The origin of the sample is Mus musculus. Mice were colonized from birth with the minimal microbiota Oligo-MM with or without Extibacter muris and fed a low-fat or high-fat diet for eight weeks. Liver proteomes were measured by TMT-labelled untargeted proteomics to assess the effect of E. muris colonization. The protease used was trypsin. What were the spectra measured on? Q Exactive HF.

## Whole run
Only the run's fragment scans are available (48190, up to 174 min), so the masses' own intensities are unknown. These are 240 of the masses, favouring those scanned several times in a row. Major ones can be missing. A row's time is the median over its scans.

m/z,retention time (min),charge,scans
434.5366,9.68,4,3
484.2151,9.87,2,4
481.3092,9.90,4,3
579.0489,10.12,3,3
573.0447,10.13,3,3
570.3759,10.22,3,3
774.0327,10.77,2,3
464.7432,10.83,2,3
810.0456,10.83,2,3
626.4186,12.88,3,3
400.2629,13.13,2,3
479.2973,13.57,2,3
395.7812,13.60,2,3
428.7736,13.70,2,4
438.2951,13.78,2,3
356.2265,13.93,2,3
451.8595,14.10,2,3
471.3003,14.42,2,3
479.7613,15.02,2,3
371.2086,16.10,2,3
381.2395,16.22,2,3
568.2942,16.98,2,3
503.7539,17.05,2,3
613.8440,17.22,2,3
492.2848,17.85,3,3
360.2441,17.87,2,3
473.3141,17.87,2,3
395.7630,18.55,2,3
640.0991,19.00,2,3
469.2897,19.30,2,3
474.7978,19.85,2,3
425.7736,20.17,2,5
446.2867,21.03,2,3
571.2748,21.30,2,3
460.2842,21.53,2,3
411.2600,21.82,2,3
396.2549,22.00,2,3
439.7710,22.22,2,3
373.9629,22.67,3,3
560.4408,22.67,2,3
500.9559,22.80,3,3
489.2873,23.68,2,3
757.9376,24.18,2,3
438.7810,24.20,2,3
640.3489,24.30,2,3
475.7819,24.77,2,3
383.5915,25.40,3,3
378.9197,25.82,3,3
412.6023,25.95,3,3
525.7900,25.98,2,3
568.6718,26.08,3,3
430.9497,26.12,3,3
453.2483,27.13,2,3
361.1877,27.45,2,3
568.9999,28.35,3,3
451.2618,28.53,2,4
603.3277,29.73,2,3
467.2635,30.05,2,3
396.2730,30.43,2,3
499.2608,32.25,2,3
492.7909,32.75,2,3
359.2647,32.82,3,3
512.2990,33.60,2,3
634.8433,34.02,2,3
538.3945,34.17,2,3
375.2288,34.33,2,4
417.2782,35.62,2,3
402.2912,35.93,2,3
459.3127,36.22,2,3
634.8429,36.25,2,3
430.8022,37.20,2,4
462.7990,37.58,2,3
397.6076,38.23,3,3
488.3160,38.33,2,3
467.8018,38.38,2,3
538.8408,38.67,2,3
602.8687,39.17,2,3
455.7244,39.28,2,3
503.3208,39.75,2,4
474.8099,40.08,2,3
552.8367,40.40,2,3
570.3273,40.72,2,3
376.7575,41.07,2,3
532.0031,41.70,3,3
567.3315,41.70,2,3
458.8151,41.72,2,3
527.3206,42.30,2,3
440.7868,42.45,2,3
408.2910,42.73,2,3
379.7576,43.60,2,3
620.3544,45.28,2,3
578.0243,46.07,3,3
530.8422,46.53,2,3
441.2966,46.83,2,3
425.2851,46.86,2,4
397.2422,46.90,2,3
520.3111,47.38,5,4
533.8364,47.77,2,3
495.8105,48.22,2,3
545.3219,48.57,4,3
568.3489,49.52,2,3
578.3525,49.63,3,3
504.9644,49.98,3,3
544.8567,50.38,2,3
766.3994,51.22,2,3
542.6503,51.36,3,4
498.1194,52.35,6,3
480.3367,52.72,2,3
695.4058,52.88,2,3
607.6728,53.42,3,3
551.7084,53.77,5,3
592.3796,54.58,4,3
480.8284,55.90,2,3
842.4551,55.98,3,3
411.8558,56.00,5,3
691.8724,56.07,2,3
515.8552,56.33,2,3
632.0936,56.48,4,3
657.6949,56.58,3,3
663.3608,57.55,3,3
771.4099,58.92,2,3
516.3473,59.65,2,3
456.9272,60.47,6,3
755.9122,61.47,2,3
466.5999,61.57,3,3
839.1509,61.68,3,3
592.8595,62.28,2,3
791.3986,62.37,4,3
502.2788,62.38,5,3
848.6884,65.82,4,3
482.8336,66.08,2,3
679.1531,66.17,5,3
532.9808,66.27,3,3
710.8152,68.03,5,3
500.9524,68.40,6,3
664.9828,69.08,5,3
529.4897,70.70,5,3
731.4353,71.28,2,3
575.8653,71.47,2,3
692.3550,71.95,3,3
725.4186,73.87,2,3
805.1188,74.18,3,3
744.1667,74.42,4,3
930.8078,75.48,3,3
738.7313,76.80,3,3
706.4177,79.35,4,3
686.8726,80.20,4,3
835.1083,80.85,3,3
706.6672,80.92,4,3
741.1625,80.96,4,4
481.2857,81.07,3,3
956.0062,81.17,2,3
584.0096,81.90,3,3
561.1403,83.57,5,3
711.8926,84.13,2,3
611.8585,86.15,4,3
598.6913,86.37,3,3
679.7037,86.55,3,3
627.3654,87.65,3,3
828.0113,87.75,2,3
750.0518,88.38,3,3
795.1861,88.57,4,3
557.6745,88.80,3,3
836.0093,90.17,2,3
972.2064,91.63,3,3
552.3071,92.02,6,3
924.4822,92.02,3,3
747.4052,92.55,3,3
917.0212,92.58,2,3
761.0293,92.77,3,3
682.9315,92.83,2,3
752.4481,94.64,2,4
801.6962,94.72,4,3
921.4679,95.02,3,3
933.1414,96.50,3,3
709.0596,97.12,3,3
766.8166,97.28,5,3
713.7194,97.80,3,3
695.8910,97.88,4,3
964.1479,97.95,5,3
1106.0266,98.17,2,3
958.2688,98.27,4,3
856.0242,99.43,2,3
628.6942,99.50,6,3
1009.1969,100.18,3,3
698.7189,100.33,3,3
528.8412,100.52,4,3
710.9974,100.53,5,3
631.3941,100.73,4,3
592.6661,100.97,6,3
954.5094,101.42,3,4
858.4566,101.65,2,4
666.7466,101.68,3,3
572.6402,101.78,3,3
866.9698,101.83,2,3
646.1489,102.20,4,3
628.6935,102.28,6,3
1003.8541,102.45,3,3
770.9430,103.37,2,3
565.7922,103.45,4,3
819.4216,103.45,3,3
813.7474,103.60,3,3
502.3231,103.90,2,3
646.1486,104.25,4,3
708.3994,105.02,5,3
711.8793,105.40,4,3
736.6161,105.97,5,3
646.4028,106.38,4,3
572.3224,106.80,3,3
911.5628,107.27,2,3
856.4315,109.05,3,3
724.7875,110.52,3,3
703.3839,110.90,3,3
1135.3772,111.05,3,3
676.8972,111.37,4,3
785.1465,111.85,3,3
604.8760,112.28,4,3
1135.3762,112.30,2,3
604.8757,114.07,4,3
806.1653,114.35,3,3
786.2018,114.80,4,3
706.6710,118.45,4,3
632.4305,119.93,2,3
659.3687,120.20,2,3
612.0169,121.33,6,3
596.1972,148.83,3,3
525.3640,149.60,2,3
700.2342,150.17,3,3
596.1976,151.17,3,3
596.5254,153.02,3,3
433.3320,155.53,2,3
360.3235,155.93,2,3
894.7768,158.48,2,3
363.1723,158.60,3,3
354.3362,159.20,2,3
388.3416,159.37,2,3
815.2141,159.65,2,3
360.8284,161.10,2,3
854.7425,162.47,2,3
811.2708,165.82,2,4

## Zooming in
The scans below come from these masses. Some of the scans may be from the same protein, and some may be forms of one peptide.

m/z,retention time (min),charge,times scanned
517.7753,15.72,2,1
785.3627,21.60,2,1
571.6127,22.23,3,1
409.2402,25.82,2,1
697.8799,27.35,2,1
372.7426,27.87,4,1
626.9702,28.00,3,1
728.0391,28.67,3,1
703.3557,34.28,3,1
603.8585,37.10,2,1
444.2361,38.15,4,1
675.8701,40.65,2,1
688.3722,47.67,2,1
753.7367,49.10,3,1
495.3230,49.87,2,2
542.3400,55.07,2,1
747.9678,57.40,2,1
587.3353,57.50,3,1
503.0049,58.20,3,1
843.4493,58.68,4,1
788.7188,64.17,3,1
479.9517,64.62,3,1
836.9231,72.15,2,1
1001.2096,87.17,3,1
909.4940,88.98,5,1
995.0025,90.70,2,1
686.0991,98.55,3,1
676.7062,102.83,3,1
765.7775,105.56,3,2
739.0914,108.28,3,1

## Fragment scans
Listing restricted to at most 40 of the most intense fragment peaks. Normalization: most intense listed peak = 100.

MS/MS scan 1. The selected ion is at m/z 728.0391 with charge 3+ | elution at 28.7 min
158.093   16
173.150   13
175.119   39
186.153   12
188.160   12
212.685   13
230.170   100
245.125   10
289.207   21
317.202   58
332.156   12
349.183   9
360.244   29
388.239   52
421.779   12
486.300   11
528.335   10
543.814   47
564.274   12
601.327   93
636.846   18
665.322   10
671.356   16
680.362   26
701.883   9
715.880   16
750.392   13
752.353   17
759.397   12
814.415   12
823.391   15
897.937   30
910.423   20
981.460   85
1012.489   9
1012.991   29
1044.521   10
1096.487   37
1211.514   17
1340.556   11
Interpretation: [+229.1629]-SAPK[+229.1629]EDDASASTSQSSR
Reliability: 0.99
Matched peaks: 175.119 = y1; 349.183 = y3; 564.274 = y5; 665.322 = y6; 752.353 = y7; 823.391 = y8; 910.423 = y9; 981.460 = y10; 1096.487 = y11; 1211.514 = y12; 1340.556 = y13; 897.937 = y15^2; 317.202 = b1; 388.239 = b2; 421.779 = b4^2; 486.300 = b5^2; 543.814 = b6^2; 601.327 = b7^2; 636.846 = b8^2; 680.362 = b9^2; 715.880 = b10^2; 759.397 = b11^2; 158.093 = y1-17; 245.125 = y2-17; 332.156 = y3-17; 671.356 = b9-18^2; 750.392 = b11-18^2; 289.207 = a1; 360.244 = a2; 814.415 = internal PK[+229.1629]EDD; 230.170 = cleaved tag

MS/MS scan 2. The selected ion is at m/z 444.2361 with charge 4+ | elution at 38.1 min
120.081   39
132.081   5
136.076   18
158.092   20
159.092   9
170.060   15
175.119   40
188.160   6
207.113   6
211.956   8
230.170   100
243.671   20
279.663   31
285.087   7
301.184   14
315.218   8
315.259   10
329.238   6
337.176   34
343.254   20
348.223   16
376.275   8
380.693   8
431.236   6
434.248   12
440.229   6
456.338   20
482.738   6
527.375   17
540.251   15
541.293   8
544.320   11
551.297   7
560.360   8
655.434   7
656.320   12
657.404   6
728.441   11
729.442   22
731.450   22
Interpretation: [+229.1629]-RGDDSFGDK[+229.1629]YR
Reliability: 0.99
Matched peaks: 175.119 = y1; 348.223 = y3^2; 434.248 = y5^2; 551.297 = y7^2; 279.663 = b3^2; 337.176 = b4^2; 380.693 = b5^2; 482.738 = b7^2; 540.251 = b8^2; 158.092 = y1-17; 541.293 = b3-17; 656.320 = b4-17; 120.081 = imm. F; 136.076 = imm. Y; 230.170 = cleaved tag

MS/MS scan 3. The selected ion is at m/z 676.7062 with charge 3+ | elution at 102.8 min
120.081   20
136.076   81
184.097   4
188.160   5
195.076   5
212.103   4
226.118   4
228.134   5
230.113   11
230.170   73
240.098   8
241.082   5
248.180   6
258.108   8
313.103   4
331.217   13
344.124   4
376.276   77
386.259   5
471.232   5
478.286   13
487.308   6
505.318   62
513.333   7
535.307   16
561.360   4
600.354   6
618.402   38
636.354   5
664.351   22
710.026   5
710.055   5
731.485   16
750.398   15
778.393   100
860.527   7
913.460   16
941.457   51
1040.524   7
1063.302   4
Interpretation: [+229.1629]-TFGENYVQELLEK[+229.1629]
Reliability: 0.99
Matched peaks: 376.276 = y1; 505.318 = y2; 618.402 = y3; 731.485 = y4; 860.527 = y5; 331.217 = b1; 478.286 = b2; 535.307 = b3; 664.351 = b4; 778.393 = b5; 941.457 = b6; 1040.524 = b7; 487.308 = y2-18; 636.354 = a4; 750.398 = a5; 913.460 = a6; 228.134 = internal VQ; 230.113 = internal QE-28; 240.098 = internal QE-18; 258.108 = internal QE; 120.081 = imm. F; 136.076 = imm. Y; 230.170 = cleaved tag

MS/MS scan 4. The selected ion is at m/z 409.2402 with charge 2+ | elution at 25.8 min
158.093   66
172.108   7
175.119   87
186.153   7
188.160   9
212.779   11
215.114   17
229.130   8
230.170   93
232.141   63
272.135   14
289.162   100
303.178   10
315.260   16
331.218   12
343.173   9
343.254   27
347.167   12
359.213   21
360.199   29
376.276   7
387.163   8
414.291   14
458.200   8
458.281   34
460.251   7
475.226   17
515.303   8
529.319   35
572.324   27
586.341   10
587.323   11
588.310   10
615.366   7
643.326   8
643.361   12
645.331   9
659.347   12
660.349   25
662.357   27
Interpretation: no reliable match

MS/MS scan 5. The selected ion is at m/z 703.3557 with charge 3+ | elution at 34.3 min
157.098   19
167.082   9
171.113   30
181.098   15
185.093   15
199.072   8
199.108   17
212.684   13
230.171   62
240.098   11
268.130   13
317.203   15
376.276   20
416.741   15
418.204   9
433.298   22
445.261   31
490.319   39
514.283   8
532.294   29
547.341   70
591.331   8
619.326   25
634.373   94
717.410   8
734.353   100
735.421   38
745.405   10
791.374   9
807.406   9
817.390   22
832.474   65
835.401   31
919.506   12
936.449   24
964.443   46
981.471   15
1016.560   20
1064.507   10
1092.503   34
Interpretation: [+229.1629]-SQSSDTEQPSPTSGGGK[+229.1629]
Reliability: 0.99
Matched peaks: 376.276 = y1; 433.298 = y2; 490.319 = y3; 547.341 = y4; 634.373 = y5; 735.421 = y6; 832.474 = y7; 416.741 = y7^2; 919.506 = y8; 1016.560 = y9; 317.203 = b1; 445.261 = b2; 532.294 = b3; 619.326 = b4; 734.353 = b5; 835.401 = b6; 964.443 = b7; 1092.503 = b8; 717.410 = y6-18; 514.283 = b3-18; 817.390 = b6-18; 591.331 = a4; 807.406 = a6; 936.449 = a7; 1064.507 = a8; 157.098 = internal PS-28; 167.082 = internal PS-18; 171.113 = internal PT-28; 181.098 = internal PT-18; 185.093 = internal PS; 199.108 = internal PT; 230.171 = cleaved tag

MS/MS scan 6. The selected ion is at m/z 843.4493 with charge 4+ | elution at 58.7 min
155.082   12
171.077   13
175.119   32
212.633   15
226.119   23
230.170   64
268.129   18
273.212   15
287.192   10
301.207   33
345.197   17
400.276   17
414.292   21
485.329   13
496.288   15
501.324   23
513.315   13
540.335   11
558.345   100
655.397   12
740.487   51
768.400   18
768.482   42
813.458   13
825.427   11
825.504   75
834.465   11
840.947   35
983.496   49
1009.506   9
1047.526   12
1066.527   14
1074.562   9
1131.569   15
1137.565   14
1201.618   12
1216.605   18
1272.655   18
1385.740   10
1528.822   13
Interpretation: [+229.1629]-GLTGPIGPP[+15.9949]GPAGANGEK[+229.1629]GEVGPPGPSGSTGAR
Reliability: 0.30
Runners-up: anything else, probability 0.70
Matched peaks: 175.119 = y1; 983.496 = y11; 287.192 = b1; 400.276 = b2; 501.324 = b3; 558.345 = b4; 655.397 = b5; 768.482 = b6; 825.504 = b7; 1047.526 = y21-17^2; 1131.569 = y23-17^2; 1216.605 = y25-17^2; 540.335 = b4-18; 740.487 = a6; 155.082 = internal GP; 171.077 = internal P[+15.9949]G; 226.119 = internal GPA; 268.129 = internal GPP[+15.9949]; 230.170 = cleaved tag

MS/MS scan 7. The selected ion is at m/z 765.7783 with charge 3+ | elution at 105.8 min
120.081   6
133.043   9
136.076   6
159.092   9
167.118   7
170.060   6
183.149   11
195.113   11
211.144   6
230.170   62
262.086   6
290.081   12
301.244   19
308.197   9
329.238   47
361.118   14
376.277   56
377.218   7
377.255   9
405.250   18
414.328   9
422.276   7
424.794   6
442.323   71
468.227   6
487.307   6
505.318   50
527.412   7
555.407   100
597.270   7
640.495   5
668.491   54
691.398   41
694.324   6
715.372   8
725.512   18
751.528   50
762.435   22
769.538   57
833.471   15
Interpretation: [+229.1629]-VILITPPPLC[+57.0215]EAAWEK[+229.1629]
Reliability: 0.99
Matched peaks: 376.277 = y1; 505.318 = y2; 691.398 = y3; 762.435 = y4; 833.471 = y5; 715.372 = y10^2; 329.238 = b1; 442.323 = b2; 555.407 = b3; 668.491 = b4; 769.538 = b5; 487.307 = y2-18; 751.528 = b5-18; 301.244 = a1; 414.328 = a2; 527.412 = a3; 640.495 = a4; 167.118 = internal PP-28; 183.149 = internal PL-28; 195.113 = internal PP; 211.144 = internal PL; 262.086 = internal C[+57.0215]E-28; 290.081 = internal C[+57.0215]E; 308.197 = internal PPL; 361.118 = internal C[+57.0215]EA; 405.250 = internal PPPL; 468.227 = internal PPLC[+57.0215]; 597.270 = internal PPLC[+57.0215]E; 694.324 = internal PPPLC[+57.0215]E; 133.043 = imm. C(cam); 159.092 = imm. W; 230.170 = cleaved tag

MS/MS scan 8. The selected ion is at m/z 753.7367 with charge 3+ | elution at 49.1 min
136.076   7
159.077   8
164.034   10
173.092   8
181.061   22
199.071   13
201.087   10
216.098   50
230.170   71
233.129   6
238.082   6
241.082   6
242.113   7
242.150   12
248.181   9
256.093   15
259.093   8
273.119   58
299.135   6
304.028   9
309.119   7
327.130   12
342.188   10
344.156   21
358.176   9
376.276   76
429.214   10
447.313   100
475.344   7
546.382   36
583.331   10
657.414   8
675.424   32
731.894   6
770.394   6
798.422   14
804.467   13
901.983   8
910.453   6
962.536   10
Interpretation: SQGAIQGRPPYAASAEEVAK[+229.1629]
Reliability: 0.99
Matched peaks: 376.276 = y1; 447.313 = y2; 546.382 = y3; 675.424 = y4; 804.467 = y5; 962.536 = y7; 901.983 = y15^2; 216.098 = b2; 273.119 = b3; 344.156 = b4; 798.422 = b8; 657.414 = y4-18; 199.071 = b2-17; 256.093 = b3-17; 327.130 = b4-17; 159.077 = internal AS; 173.092 = internal AE-28; 201.087 = internal AE; 241.082 = internal EE-18; 242.150 = internal IQ; 259.093 = internal EE; 342.188 = internal QGR; 358.176 = internal PPY; 429.214 = internal PPYA; 136.076 = imm. Y; 230.170 = cleaved tag

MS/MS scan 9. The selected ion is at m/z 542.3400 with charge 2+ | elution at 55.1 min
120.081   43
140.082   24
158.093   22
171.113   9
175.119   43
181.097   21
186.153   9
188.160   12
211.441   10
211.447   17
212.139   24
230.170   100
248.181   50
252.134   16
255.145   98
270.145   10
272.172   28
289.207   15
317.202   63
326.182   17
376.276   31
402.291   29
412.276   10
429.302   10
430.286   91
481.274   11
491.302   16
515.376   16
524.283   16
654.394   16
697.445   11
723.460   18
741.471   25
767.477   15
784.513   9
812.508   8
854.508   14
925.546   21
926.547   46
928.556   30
Interpretation: [+229.1629]-SILPTAPR
Reliability: 0.99
Matched peaks: 175.119 = y1; 272.172 = y2; 654.394 = y6; 767.477 = y7; 317.202 = b1; 430.286 = b2; 741.471 = b5; 812.508 = b6; 158.093 = y1-17; 255.145 = y2-17; 326.182 = y3-17; 524.283 = y5-17; 412.276 = b2-18; 723.460 = b5-18; 289.207 = a1; 402.291 = a2; 515.376 = a3; 784.513 = a6; 252.134 = internal PTA-18; 270.145 = internal PTA; 230.170 = cleaved tag

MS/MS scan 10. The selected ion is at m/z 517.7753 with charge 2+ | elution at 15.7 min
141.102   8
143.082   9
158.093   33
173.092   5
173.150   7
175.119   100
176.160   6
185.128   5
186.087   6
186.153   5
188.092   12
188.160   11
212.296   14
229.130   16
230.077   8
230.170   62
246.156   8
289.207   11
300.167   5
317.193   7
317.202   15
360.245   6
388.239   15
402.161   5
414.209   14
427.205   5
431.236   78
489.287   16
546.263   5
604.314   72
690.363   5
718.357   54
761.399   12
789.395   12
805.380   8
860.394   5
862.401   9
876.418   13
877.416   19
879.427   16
Interpretation: [+229.1629]-SATDNAAR
Reliability: 0.99
Matched peaks: 175.119 = y1; 246.156 = y2; 317.193 = y3; 431.236 = y4; 546.263 = y5; 317.202 = b1; 388.239 = b2; 489.287 = b3; 604.314 = b4; 718.357 = b5; 789.395 = b6; 158.093 = y1-17; 229.130 = y2-17; 300.167 = y3-17; 414.209 = y4-17; 289.207 = a1; 360.245 = a2; 690.363 = a5; 761.399 = a6; 143.082 = internal AA; 173.092 = internal AT; 186.087 = internal NA; 230.077 = internal DN; 402.161 = internal ATDN; 230.170 = cleaved tag

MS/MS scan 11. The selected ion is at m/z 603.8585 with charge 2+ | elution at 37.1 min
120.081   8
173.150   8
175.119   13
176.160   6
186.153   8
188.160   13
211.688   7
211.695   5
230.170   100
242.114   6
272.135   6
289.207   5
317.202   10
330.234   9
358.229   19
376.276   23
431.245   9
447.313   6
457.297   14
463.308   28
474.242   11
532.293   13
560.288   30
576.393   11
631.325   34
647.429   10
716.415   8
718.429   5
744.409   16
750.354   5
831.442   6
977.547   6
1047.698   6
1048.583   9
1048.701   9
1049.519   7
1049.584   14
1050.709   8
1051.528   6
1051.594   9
Interpretation: [+229.1629]-SNEAISK[+229.1629]
Reliability: 0.99
Matched peaks: 376.276 = y1; 463.308 = y2; 576.393 = y3; 647.429 = y4; 317.202 = b1; 431.245 = b2; 560.288 = b3; 631.325 = b4; 744.409 = b5; 831.442 = b6; 289.207 = a1; 532.293 = a3; 716.415 = a5; 230.170 = cleaved tag

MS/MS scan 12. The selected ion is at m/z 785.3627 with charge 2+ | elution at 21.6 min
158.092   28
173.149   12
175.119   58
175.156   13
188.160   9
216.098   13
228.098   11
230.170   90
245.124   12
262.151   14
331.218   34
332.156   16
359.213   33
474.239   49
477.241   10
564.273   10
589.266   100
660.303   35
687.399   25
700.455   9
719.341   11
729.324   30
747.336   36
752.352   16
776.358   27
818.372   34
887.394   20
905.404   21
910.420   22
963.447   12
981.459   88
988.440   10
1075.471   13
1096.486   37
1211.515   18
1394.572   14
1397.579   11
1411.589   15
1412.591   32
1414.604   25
Against scan 1, this peptide measures about 612.38 Da lighter. Shared peaks include scan 1's y1, y5, y7, y9, y10, y11 and y12.
Interpretation: [+229.1629]-EDDASASTSQSSR
Reliability: 0.99
Matched peaks: 175.119 = y1; 262.151 = y2; 477.241 = y4; 564.273 = y5; 752.352 = y7; 910.420 = y9; 981.459 = y10; 1096.486 = y11; 1211.515 = y12; 359.213 = b1; 474.239 = b2; 589.266 = b3; 660.303 = b4; 747.336 = b5; 818.372 = b6; 905.404 = b7; 158.092 = y1-17; 245.124 = y2-17; 332.156 = y3-17; 963.447 = y10-18; 729.324 = b5-18; 887.394 = b7-18; 988.440 = b8-18; 1075.471 = b9-18; 331.218 = a1; 719.341 = a5; 776.358 = p-18^2; 216.098 = internal SQ; 230.170 = cleaved tag

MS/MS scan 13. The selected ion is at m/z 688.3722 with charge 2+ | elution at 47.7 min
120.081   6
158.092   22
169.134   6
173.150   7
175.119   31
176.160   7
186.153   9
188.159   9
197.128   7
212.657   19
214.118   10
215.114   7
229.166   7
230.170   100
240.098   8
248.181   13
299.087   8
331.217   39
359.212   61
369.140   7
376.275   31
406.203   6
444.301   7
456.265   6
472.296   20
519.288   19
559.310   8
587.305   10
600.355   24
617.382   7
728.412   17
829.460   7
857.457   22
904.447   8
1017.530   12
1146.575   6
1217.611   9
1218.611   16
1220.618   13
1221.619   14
Interpretation: [+229.1629]-EIQQELSSGR
Reliability: 0.99
Matched peaks: 175.119 = y1; 406.203 = y4; 519.288 = y5; 904.447 = y8; 1017.530 = y9; 359.212 = b1; 472.296 = b2; 600.355 = b3; 728.412 = b4; 857.457 = b5; 158.092 = y1-17; 215.114 = y2-17; 331.217 = a1; 444.301 = a2; 829.460 = a5; 230.170 = cleaved tag

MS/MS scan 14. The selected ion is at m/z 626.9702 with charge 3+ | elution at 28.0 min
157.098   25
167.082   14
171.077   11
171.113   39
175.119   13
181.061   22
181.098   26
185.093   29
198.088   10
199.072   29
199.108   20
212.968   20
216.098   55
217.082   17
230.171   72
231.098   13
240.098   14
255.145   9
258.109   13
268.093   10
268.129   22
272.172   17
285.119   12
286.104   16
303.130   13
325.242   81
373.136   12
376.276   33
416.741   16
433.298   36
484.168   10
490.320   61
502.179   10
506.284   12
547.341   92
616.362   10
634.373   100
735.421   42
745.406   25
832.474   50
Compared with scan 5, the neutral mass is about 229.16 Da lighter. The peaks in common include that scan's y1, y2, y3, y4, y5, y6, y7 and y7^2. Shifted by that mass: scan 5's b2 to 216.098, b3 to 303.130.
Interpretation: SQSSDTEQPSPTSGGGK[+229.1629]
Reliability: 0.99
Matched peaks: 376.276 = y1; 433.298 = y2; 490.320 = y3; 547.341 = y4; 634.373 = y5; 735.421 = y6; 832.474 = y7; 416.741 = y7^2; 216.098 = b2; 303.130 = b3; 616.362 = y5-18; 198.088 = b2-18; 199.072 = b2-17; 285.119 = b3-18; 286.104 = b3-17; 373.136 = b4-17; 157.098 = internal PS-28; 167.082 = internal PS-18; 171.113 = internal PT-28; 181.098 = internal PT-18; 185.093 = internal PS; 199.108 = internal PT; 217.082 = internal DT; 231.098 = internal TE; 240.098 = internal EQ-18; 258.109 = internal EQ; 230.171 = cleaved tag

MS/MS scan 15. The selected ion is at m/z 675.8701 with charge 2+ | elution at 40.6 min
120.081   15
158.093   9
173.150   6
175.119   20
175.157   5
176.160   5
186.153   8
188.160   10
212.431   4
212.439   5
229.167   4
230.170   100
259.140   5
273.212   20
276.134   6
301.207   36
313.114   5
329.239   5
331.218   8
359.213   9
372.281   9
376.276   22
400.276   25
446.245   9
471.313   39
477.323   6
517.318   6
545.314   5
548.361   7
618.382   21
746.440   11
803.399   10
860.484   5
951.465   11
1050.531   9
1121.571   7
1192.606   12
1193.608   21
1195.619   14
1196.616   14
Interpretation: [+229.1629]-AVAFQNSQTR
Reliability: 0.99
Matched peaks: 175.119 = y1; 951.465 = y8; 1050.531 = y9; 301.207 = b1; 400.276 = b2; 471.313 = b3; 618.382 = b4; 746.440 = b5; 860.484 = b6; 158.093 = y1-17; 259.140 = y2-17; 273.212 = a1; 372.281 = a2; 276.134 = internal FQ; 120.081 = imm. F; 230.170 = cleaved tag

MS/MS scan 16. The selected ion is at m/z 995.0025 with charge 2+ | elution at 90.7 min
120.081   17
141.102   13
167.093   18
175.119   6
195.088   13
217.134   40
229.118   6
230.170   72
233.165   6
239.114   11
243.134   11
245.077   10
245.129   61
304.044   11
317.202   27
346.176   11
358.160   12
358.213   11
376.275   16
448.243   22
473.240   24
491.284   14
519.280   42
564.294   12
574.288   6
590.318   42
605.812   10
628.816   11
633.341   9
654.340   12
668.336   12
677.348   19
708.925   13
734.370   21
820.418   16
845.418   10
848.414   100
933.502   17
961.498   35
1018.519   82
Interpretation: [+229.1629]-SMAASGNLGHTPFLDEL
Reliability: 0.99
Matched peaks: 317.202 = b1; 448.243 = b2; 519.280 = b3; 590.318 = b4; 677.348 = b5; 734.370 = b6; 848.414 = b7; 961.498 = b8; 1018.519 = b9; 628.816 = b11^2; 243.134 = y2-18; 358.160 = y3-18; 668.336 = b12-18^2; 491.284 = a3; 820.418 = a7; 933.502 = a8; 167.093 = internal GH-28; 195.088 = internal GH; 217.134 = internal PF-28; 229.118 = internal LD; 239.114 = internal HT; 245.077 = internal DE; 245.129 = internal PF; 346.176 = internal TPF; 358.213 = internal PFL; 473.240 = internal PFLD; 120.081 = imm. F; 230.170 = cleaved tag

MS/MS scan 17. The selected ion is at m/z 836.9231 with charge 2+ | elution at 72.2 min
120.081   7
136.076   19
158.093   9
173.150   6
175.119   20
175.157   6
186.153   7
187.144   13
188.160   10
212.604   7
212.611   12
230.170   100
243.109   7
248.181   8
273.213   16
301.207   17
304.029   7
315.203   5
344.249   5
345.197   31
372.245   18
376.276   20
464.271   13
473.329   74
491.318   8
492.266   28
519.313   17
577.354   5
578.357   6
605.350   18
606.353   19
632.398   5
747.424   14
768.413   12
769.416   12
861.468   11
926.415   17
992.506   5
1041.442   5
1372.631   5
Interpretation: [+229.1629]-AAFIDNMNQYTR
Reliability: 0.99
Matched peaks: 175.119 = y1; 926.415 = y7; 1041.442 = y8; 1372.631 = y11; 301.207 = b1; 372.245 = b2; 519.313 = b3; 632.398 = b4; 747.424 = b5; 861.468 = b6; 992.506 = b7; 158.093 = y1-17; 273.213 = a1; 344.249 = a2; 491.318 = a3; 120.081 = imm. F; 136.076 = imm. Y; 230.170 = cleaved tag

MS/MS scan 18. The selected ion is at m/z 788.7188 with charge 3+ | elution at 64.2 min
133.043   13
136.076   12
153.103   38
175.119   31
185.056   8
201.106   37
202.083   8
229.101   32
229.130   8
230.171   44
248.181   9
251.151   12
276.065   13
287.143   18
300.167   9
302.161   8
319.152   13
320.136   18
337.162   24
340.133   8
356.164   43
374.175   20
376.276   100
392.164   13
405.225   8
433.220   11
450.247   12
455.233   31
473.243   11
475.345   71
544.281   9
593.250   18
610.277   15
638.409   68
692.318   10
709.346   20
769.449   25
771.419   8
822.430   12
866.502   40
Interpretation: QAHLC[+57.0215]VLASNC[+57.0215]DEPMYVK[+229.1629]
Reliability: 0.99
Matched peaks: 376.276 = y1; 475.345 = y2; 638.409 = y3; 769.449 = y4; 866.502 = y5; 337.162 = b3; 450.247 = b4; 610.277 = b5; 709.346 = b6; 822.430 = b7; 319.152 = b3-18; 320.136 = b3-17; 433.220 = b4-17; 593.250 = b5-17; 692.318 = b6-17; 201.106 = internal PM-28; 202.083 = internal SN; 229.101 = internal PM; 251.151 = internal HL; 276.065 = internal C[+57.0215]D; 392.164 = internal PMY; 133.043 = imm. C(cam); 136.076 = imm. Y; 230.171 = cleaved tag

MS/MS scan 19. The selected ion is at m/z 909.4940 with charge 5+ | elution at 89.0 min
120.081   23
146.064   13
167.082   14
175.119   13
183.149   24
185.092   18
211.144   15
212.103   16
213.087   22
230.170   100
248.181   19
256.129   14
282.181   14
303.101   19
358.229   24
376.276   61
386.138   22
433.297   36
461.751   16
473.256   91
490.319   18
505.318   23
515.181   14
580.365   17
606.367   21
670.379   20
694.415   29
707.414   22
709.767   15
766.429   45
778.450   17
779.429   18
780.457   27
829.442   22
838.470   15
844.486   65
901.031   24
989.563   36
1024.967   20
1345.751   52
Interpretation: [+229.1629]-TLDK[+229.1629]VSLGDTAQIPSALQGPQATPLAASDPSDSAATTEK[+229.1629] at M+3
Reliability: 0.60
Runners-up: anything else, probability 0.40
Matched peaks: 376.276 = y1; 505.318 = y2; 606.367 = y3; 707.414 = y4; 778.450 = y5; 694.415 = b9^2; 780.457 = b11^2; 844.486 = b12^2; 901.031 = b13^2; 256.129 = internal PSA; 282.181 = internal PLA; 230.170 = cleaved tag

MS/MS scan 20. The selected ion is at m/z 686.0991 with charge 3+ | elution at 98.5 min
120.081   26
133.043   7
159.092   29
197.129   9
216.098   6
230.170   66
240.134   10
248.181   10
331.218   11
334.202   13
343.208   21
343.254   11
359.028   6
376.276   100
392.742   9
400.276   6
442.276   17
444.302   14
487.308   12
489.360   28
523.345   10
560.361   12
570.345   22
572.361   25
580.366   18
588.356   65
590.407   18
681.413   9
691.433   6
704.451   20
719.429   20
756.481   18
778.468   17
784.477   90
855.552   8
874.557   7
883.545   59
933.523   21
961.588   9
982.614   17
Interpretation: [+229.1629]-IGSTPVVVLSGLNTIK[+229.1629]
Reliability: 0.99
Matched peaks: 376.276 = y1; 489.360 = y2; 590.407 = y3; 704.451 = y4; 874.557 = y6; 961.588 = y7; 343.254 = b1; 400.276 = b2; 487.308 = b3; 588.356 = b4; 784.477 = b6; 883.545 = b7; 982.614 = b8; 570.345 = b4-18; 560.361 = a4; 756.481 = a6; 855.552 = a7; 197.129 = internal PV; 216.098 = internal NT; 230.170 = cleaved tag
Another precursor seems to contribute: [+229.1629]-TIQFVDWC[+57.0215]PTGFK[+229.1629], charge 3, m/z 686.37; its peaks: 444.302 = b2; 523.345 = y2; 572.361 = b3; 580.366 = y3; 681.413 = y4; 719.429 = b4; 778.468 = y5; 933.523 = b6

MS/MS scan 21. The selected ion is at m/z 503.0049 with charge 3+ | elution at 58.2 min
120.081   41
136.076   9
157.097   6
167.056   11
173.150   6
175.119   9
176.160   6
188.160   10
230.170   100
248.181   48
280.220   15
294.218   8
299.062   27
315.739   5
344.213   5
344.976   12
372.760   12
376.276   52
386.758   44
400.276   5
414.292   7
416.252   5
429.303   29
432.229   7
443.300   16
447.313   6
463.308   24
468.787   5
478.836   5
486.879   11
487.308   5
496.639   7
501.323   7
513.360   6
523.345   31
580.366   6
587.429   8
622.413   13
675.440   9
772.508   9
Interpretation: [+229.1629]-K[+229.1629]ARAVFK[+229.1629]
Reliability: 0.90
Matched peaks: 376.276 = y1; 523.345 = y2; 622.413 = y3; 587.429 = b1; 294.218 = b1^2; 675.440 = y4-18; 120.081 = imm. F; 230.170 = cleaved tag

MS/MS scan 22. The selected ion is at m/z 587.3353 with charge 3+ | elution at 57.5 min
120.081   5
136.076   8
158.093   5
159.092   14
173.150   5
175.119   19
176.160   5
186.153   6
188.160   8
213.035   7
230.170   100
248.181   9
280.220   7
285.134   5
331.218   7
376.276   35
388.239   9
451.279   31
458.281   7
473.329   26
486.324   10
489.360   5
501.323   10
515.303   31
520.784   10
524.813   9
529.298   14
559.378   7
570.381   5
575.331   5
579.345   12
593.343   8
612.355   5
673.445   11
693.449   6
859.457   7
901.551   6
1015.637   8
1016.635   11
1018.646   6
Interpretation: [+229.1629]-K[+229.1629]AQDFHWLTR
Reliability: 0.90
Matched peaks: 175.119 = y1; 575.331 = y4; 859.457 = y6; 901.551 = b4; 451.279 = b4^2; 524.813 = b5^2; 593.343 = b6^2; 158.093 = y1-17; 120.081 = imm. F; 159.092 = imm. W; 230.170 = cleaved tag

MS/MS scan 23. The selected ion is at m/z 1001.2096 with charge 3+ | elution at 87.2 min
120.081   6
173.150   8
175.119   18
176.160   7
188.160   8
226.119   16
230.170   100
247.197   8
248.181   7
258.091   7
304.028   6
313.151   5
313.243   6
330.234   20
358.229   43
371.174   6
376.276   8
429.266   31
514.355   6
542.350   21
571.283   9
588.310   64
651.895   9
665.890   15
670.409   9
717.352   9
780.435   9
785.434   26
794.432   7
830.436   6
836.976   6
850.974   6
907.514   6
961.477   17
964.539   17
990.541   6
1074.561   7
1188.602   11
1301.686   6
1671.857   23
Interpretation: [+229.1629]-QALQDTSK[+229.1629]PC[+57.0215]LLNIMIEPQSTR
Reliability: 0.99
Matched peaks: 175.119 = y1; 588.310 = y5; 717.352 = y6; 830.436 = y7; 961.477 = y8; 1074.561 = y9; 1188.602 = y10; 1301.686 = y11; 1671.857 = y14; 358.229 = b1; 429.266 = b2; 542.350 = b3; 670.409 = b4; 785.434 = b5; 665.890 = b8^2; 794.432 = b10^2; 850.974 = b11^2; 907.514 = b12^2; 964.539 = b13^2; 571.283 = y5-17; 330.234 = a1; 514.355 = a3; 226.119 = internal PQ; 258.091 = internal PC[+57.0215]; 313.151 = internal PQS; 371.174 = internal PC[+57.0215]L; 230.170 = cleaved tag

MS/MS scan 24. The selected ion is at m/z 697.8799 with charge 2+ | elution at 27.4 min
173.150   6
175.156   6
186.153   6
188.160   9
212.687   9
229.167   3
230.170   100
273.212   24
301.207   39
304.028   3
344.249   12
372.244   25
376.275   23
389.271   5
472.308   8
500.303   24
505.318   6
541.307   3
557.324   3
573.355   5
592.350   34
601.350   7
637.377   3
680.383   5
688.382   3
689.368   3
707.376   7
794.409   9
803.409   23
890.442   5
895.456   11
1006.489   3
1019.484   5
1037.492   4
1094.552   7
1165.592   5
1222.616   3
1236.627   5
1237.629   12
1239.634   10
Interpretation: [+229.1629]-AAQTSDSEK[+229.1629]
Reliability: 0.99
Matched peaks: 376.275 = y1; 505.318 = y2; 592.350 = y3; 707.376 = y4; 794.409 = y5; 895.456 = y6; 1094.552 = y8; 301.207 = b1; 372.244 = b2; 500.303 = b3; 601.350 = b4; 688.382 = b5; 803.409 = b6; 890.442 = b7; 1019.484 = b8; 1006.489 = y7-17; 273.212 = a1; 344.249 = a2; 472.308 = a3; 573.355 = a4; 689.368 = p-17^2; 230.170 = cleaved tag

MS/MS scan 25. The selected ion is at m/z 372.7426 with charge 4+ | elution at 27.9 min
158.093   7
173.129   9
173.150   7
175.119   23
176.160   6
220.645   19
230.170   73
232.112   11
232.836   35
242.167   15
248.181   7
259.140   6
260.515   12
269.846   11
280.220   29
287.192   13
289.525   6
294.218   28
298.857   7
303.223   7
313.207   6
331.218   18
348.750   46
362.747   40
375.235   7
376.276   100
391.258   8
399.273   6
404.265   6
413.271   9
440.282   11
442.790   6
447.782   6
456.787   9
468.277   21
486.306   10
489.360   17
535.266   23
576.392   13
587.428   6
Interpretation: [+229.1629]-K[+229.1629]HTSSLK[+229.1629]
Reliability: 0.99
Matched peaks: 376.276 = y1; 489.360 = y2; 576.392 = y3; 587.428 = b1; 294.218 = b1^2; 362.747 = b2^2; 242.167 = b2^3; 413.271 = b3^2; 456.787 = b4^2; 404.265 = b3-18^2; 447.782 = b4-18^2; 230.170 = cleaved tag

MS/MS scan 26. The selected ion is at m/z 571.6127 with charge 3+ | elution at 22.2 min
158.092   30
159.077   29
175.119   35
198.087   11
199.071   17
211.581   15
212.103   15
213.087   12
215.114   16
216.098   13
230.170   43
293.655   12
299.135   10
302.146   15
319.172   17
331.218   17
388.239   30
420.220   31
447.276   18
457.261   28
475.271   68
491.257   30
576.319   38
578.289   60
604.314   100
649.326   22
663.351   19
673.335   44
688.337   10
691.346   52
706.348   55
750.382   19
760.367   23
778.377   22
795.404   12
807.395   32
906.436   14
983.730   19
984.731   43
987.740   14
Interpretation: [+229.1629]-TGSESSQTGASATSGR
Reliability: 0.99
Matched peaks: 175.119 = y1; 319.172 = y3; 420.220 = y4; 491.257 = y5; 578.289 = y6; 649.326 = y7; 706.348 = y8; 807.395 = y9; 331.218 = b1; 388.239 = b2; 475.271 = b3; 604.314 = b4; 691.346 = b5; 778.377 = b6; 906.436 = b7; 158.092 = y1-17; 215.114 = y2-17; 302.146 = y3-17; 688.337 = y8-18; 457.261 = b3-18; 673.335 = b5-18; 760.367 = b6-18; 447.276 = a3; 576.319 = a4; 663.351 = a5; 750.382 = a6; 159.077 = internal TG; 198.087 = internal SQ-18; 216.098 = internal SQ; 230.170 = cleaved tag

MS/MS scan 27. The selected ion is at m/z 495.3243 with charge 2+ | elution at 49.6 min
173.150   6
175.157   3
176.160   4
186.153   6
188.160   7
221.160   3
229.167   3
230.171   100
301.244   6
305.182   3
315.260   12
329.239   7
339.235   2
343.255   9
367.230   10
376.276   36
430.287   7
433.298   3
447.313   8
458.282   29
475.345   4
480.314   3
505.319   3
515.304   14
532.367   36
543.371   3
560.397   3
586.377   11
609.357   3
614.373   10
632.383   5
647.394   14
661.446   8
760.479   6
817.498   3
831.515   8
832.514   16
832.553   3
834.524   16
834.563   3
Interpretation: unidentified

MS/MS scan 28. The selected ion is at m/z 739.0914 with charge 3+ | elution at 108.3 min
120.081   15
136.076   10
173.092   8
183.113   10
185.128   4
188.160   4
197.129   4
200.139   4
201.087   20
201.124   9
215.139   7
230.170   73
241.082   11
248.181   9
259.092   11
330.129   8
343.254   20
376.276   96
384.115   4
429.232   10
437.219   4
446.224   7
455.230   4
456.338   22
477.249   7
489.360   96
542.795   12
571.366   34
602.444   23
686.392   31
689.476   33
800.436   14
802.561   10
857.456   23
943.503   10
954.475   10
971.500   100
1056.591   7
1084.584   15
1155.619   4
Interpretation: [+229.1629]-LLDDNGNIAEELSILK[+229.1629]
Reliability: 0.99
Matched peaks: 376.276 = y1; 489.360 = y2; 602.444 = y3; 689.476 = y4; 802.561 = y5; 343.254 = b1; 456.338 = b2; 571.366 = b3; 686.392 = b4; 800.436 = b5; 857.456 = b6; 971.500 = b7; 1084.584 = b8; 1155.619 = b9; 954.475 = b7-17; 943.503 = a7; 1056.591 = a8; 173.092 = internal AE-28; 183.113 = internal LS-18; 185.128 = internal IA; 201.087 = internal AE; 201.124 = internal LS; 241.082 = internal EE-18; 259.092 = internal EE; 330.129 = internal AEE; 230.170 = cleaved tag

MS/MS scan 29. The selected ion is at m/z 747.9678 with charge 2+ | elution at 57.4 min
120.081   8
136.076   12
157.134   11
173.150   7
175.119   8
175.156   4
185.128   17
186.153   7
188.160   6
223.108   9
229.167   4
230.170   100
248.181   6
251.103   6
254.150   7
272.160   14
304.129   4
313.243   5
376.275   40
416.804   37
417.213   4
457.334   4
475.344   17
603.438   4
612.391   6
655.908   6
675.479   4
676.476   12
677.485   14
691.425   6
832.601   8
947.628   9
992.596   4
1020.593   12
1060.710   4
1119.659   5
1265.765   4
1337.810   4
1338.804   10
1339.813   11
Interpretation: no peptide assigned

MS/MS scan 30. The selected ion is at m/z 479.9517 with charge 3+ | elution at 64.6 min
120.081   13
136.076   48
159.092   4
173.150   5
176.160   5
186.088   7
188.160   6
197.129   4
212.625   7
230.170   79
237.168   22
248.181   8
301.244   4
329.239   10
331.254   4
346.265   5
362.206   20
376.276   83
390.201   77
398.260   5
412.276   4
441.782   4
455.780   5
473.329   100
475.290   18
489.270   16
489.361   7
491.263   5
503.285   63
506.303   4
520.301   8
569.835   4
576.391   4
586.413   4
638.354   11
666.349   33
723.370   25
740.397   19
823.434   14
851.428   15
Interpretation: [+229.1629]-C[+57.0215]LVQSFPK[+229.1629] at M+1
Reliability: 0.90
Matched peaks: 376.276 = y1; 473.329 = y2; 237.168 = y2^2; 390.201 = b1; 503.285 = b2; 362.206 = a1; 475.290 = a2; 120.081 = imm. F; 230.170 = cleaved tag

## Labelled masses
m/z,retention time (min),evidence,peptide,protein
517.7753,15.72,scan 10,[+229.1629]-SATDNAAR,Ndufs8
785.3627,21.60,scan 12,[+229.1629]-EDDASASTSQSSR,Eif4b
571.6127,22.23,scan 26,[+229.1629]-TGSESSQTGASATSGR,Eif4b
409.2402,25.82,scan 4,no label,-
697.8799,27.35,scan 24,[+229.1629]-AAQTSDSEK[+229.1629],Taldo1
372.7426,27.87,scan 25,[+229.1629]-K[+229.1629]HTSSLK[+229.1629],Aldh4a1
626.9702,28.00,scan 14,SQSSDTEQPSPTSGGGK[+229.1629],Eif4b
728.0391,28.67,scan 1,[+229.1629]-SAPK[+229.1629]EDDASASTSQSSR,Eif4b
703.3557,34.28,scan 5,[+229.1629]-SQSSDTEQPSPTSGGGK[+229.1629],Eif4b
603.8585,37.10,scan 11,[+229.1629]-SNEAISK[+229.1629],Hacl1
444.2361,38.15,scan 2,[+229.1629]-RGDDSFGDK[+229.1629]YR,Eif4b
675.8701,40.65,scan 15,[+229.1629]-AVAFQNSQTR,Uqcrc2
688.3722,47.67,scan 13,[+229.1629]-EIQQELSSGR,Son
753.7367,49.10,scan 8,SQGAIQGRPPYAASAEEVAK[+229.1629],FAM120A
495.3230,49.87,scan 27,no label,-
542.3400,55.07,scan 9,[+229.1629]-SILPTAPR,Eif4b
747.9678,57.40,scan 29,no label,-
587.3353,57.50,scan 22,[+229.1629]-K[+229.1629]AQDFHWLTR,Hacl1
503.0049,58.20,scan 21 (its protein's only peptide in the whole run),[+229.1629]-K[+229.1629]ARAVFK[+229.1629],Utp6 (rests on one peptide)
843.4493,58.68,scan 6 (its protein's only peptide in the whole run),[+229.1629]-GLTGPIGPP[+15.9949]GPAGANGEK[+229.1629]GEVGPPGPSGSTGAR (only a guess),"Col2a1, if the peptide is right (rests on one peptide)"
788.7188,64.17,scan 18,QAHLC[+57.0215]VLASNC[+57.0215]DEPMYVK[+229.1629],Rps12
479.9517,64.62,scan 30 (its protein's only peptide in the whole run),[+229.1629]-C[+57.0215]LVQSFPK[+229.1629] at M+1,Nwd2 (rests on one peptide)
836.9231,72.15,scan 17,[+229.1629]-AAFIDNMNQYTR,Kyat3
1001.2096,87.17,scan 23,[+229.1629]-QALQDTSK[+229.1629]PC[+57.0215]LLNIMIEPQSTR,Hacl1
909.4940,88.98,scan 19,[+229.1629]-TLDK[+229.1629]VSLGDTAQIPSALQGPQATPLAASDPSDSAATTEK[+229.1629] at M+3 (uncertain),"Pym1, if the peptide is right"
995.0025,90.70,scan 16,[+229.1629]-SMAASGNLGHTPFLDEL,Uqcrc2
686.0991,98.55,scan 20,[+229.1629]-IGSTPVVVLSGLNTIK[+229.1629],Cyp1a2 (or a close relative)
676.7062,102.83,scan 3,[+229.1629]-TFGENYVQELLEK[+229.1629],Plpbp
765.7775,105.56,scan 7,[+229.1629]-VILITPPPLC[+57.0215]EAAWEK[+229.1629],Iah1
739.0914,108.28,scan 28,[+229.1629]-LLDDNGNIAEELSILK[+229.1629],Selenof

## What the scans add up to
- Scans 1, 2, 5, 9, 12, 14 and 26: 6 peptides of Eukaryotic translation initiation factor 4B (Eif4b, Q8BGD9). These scans cover residues 71-78, 215-225, 340-356, 420-435 and 495-511 of its 611 residues.
- Scans 11, 22 and 23: 3 peptides of 2-hydroxyacyl-CoA lyase 1 (Hacl1, Q9QXE0). These scans cover residues 362-368 and 547-578 of its 581 residues.
- Scans 15 and 16: 2 peptides of Cytochrome b-c1 complex subunit 2, mitochondrial (Uqcrc2, Q9DB77). These scans cover residues 163-172 and 437-453 of its 453 residues.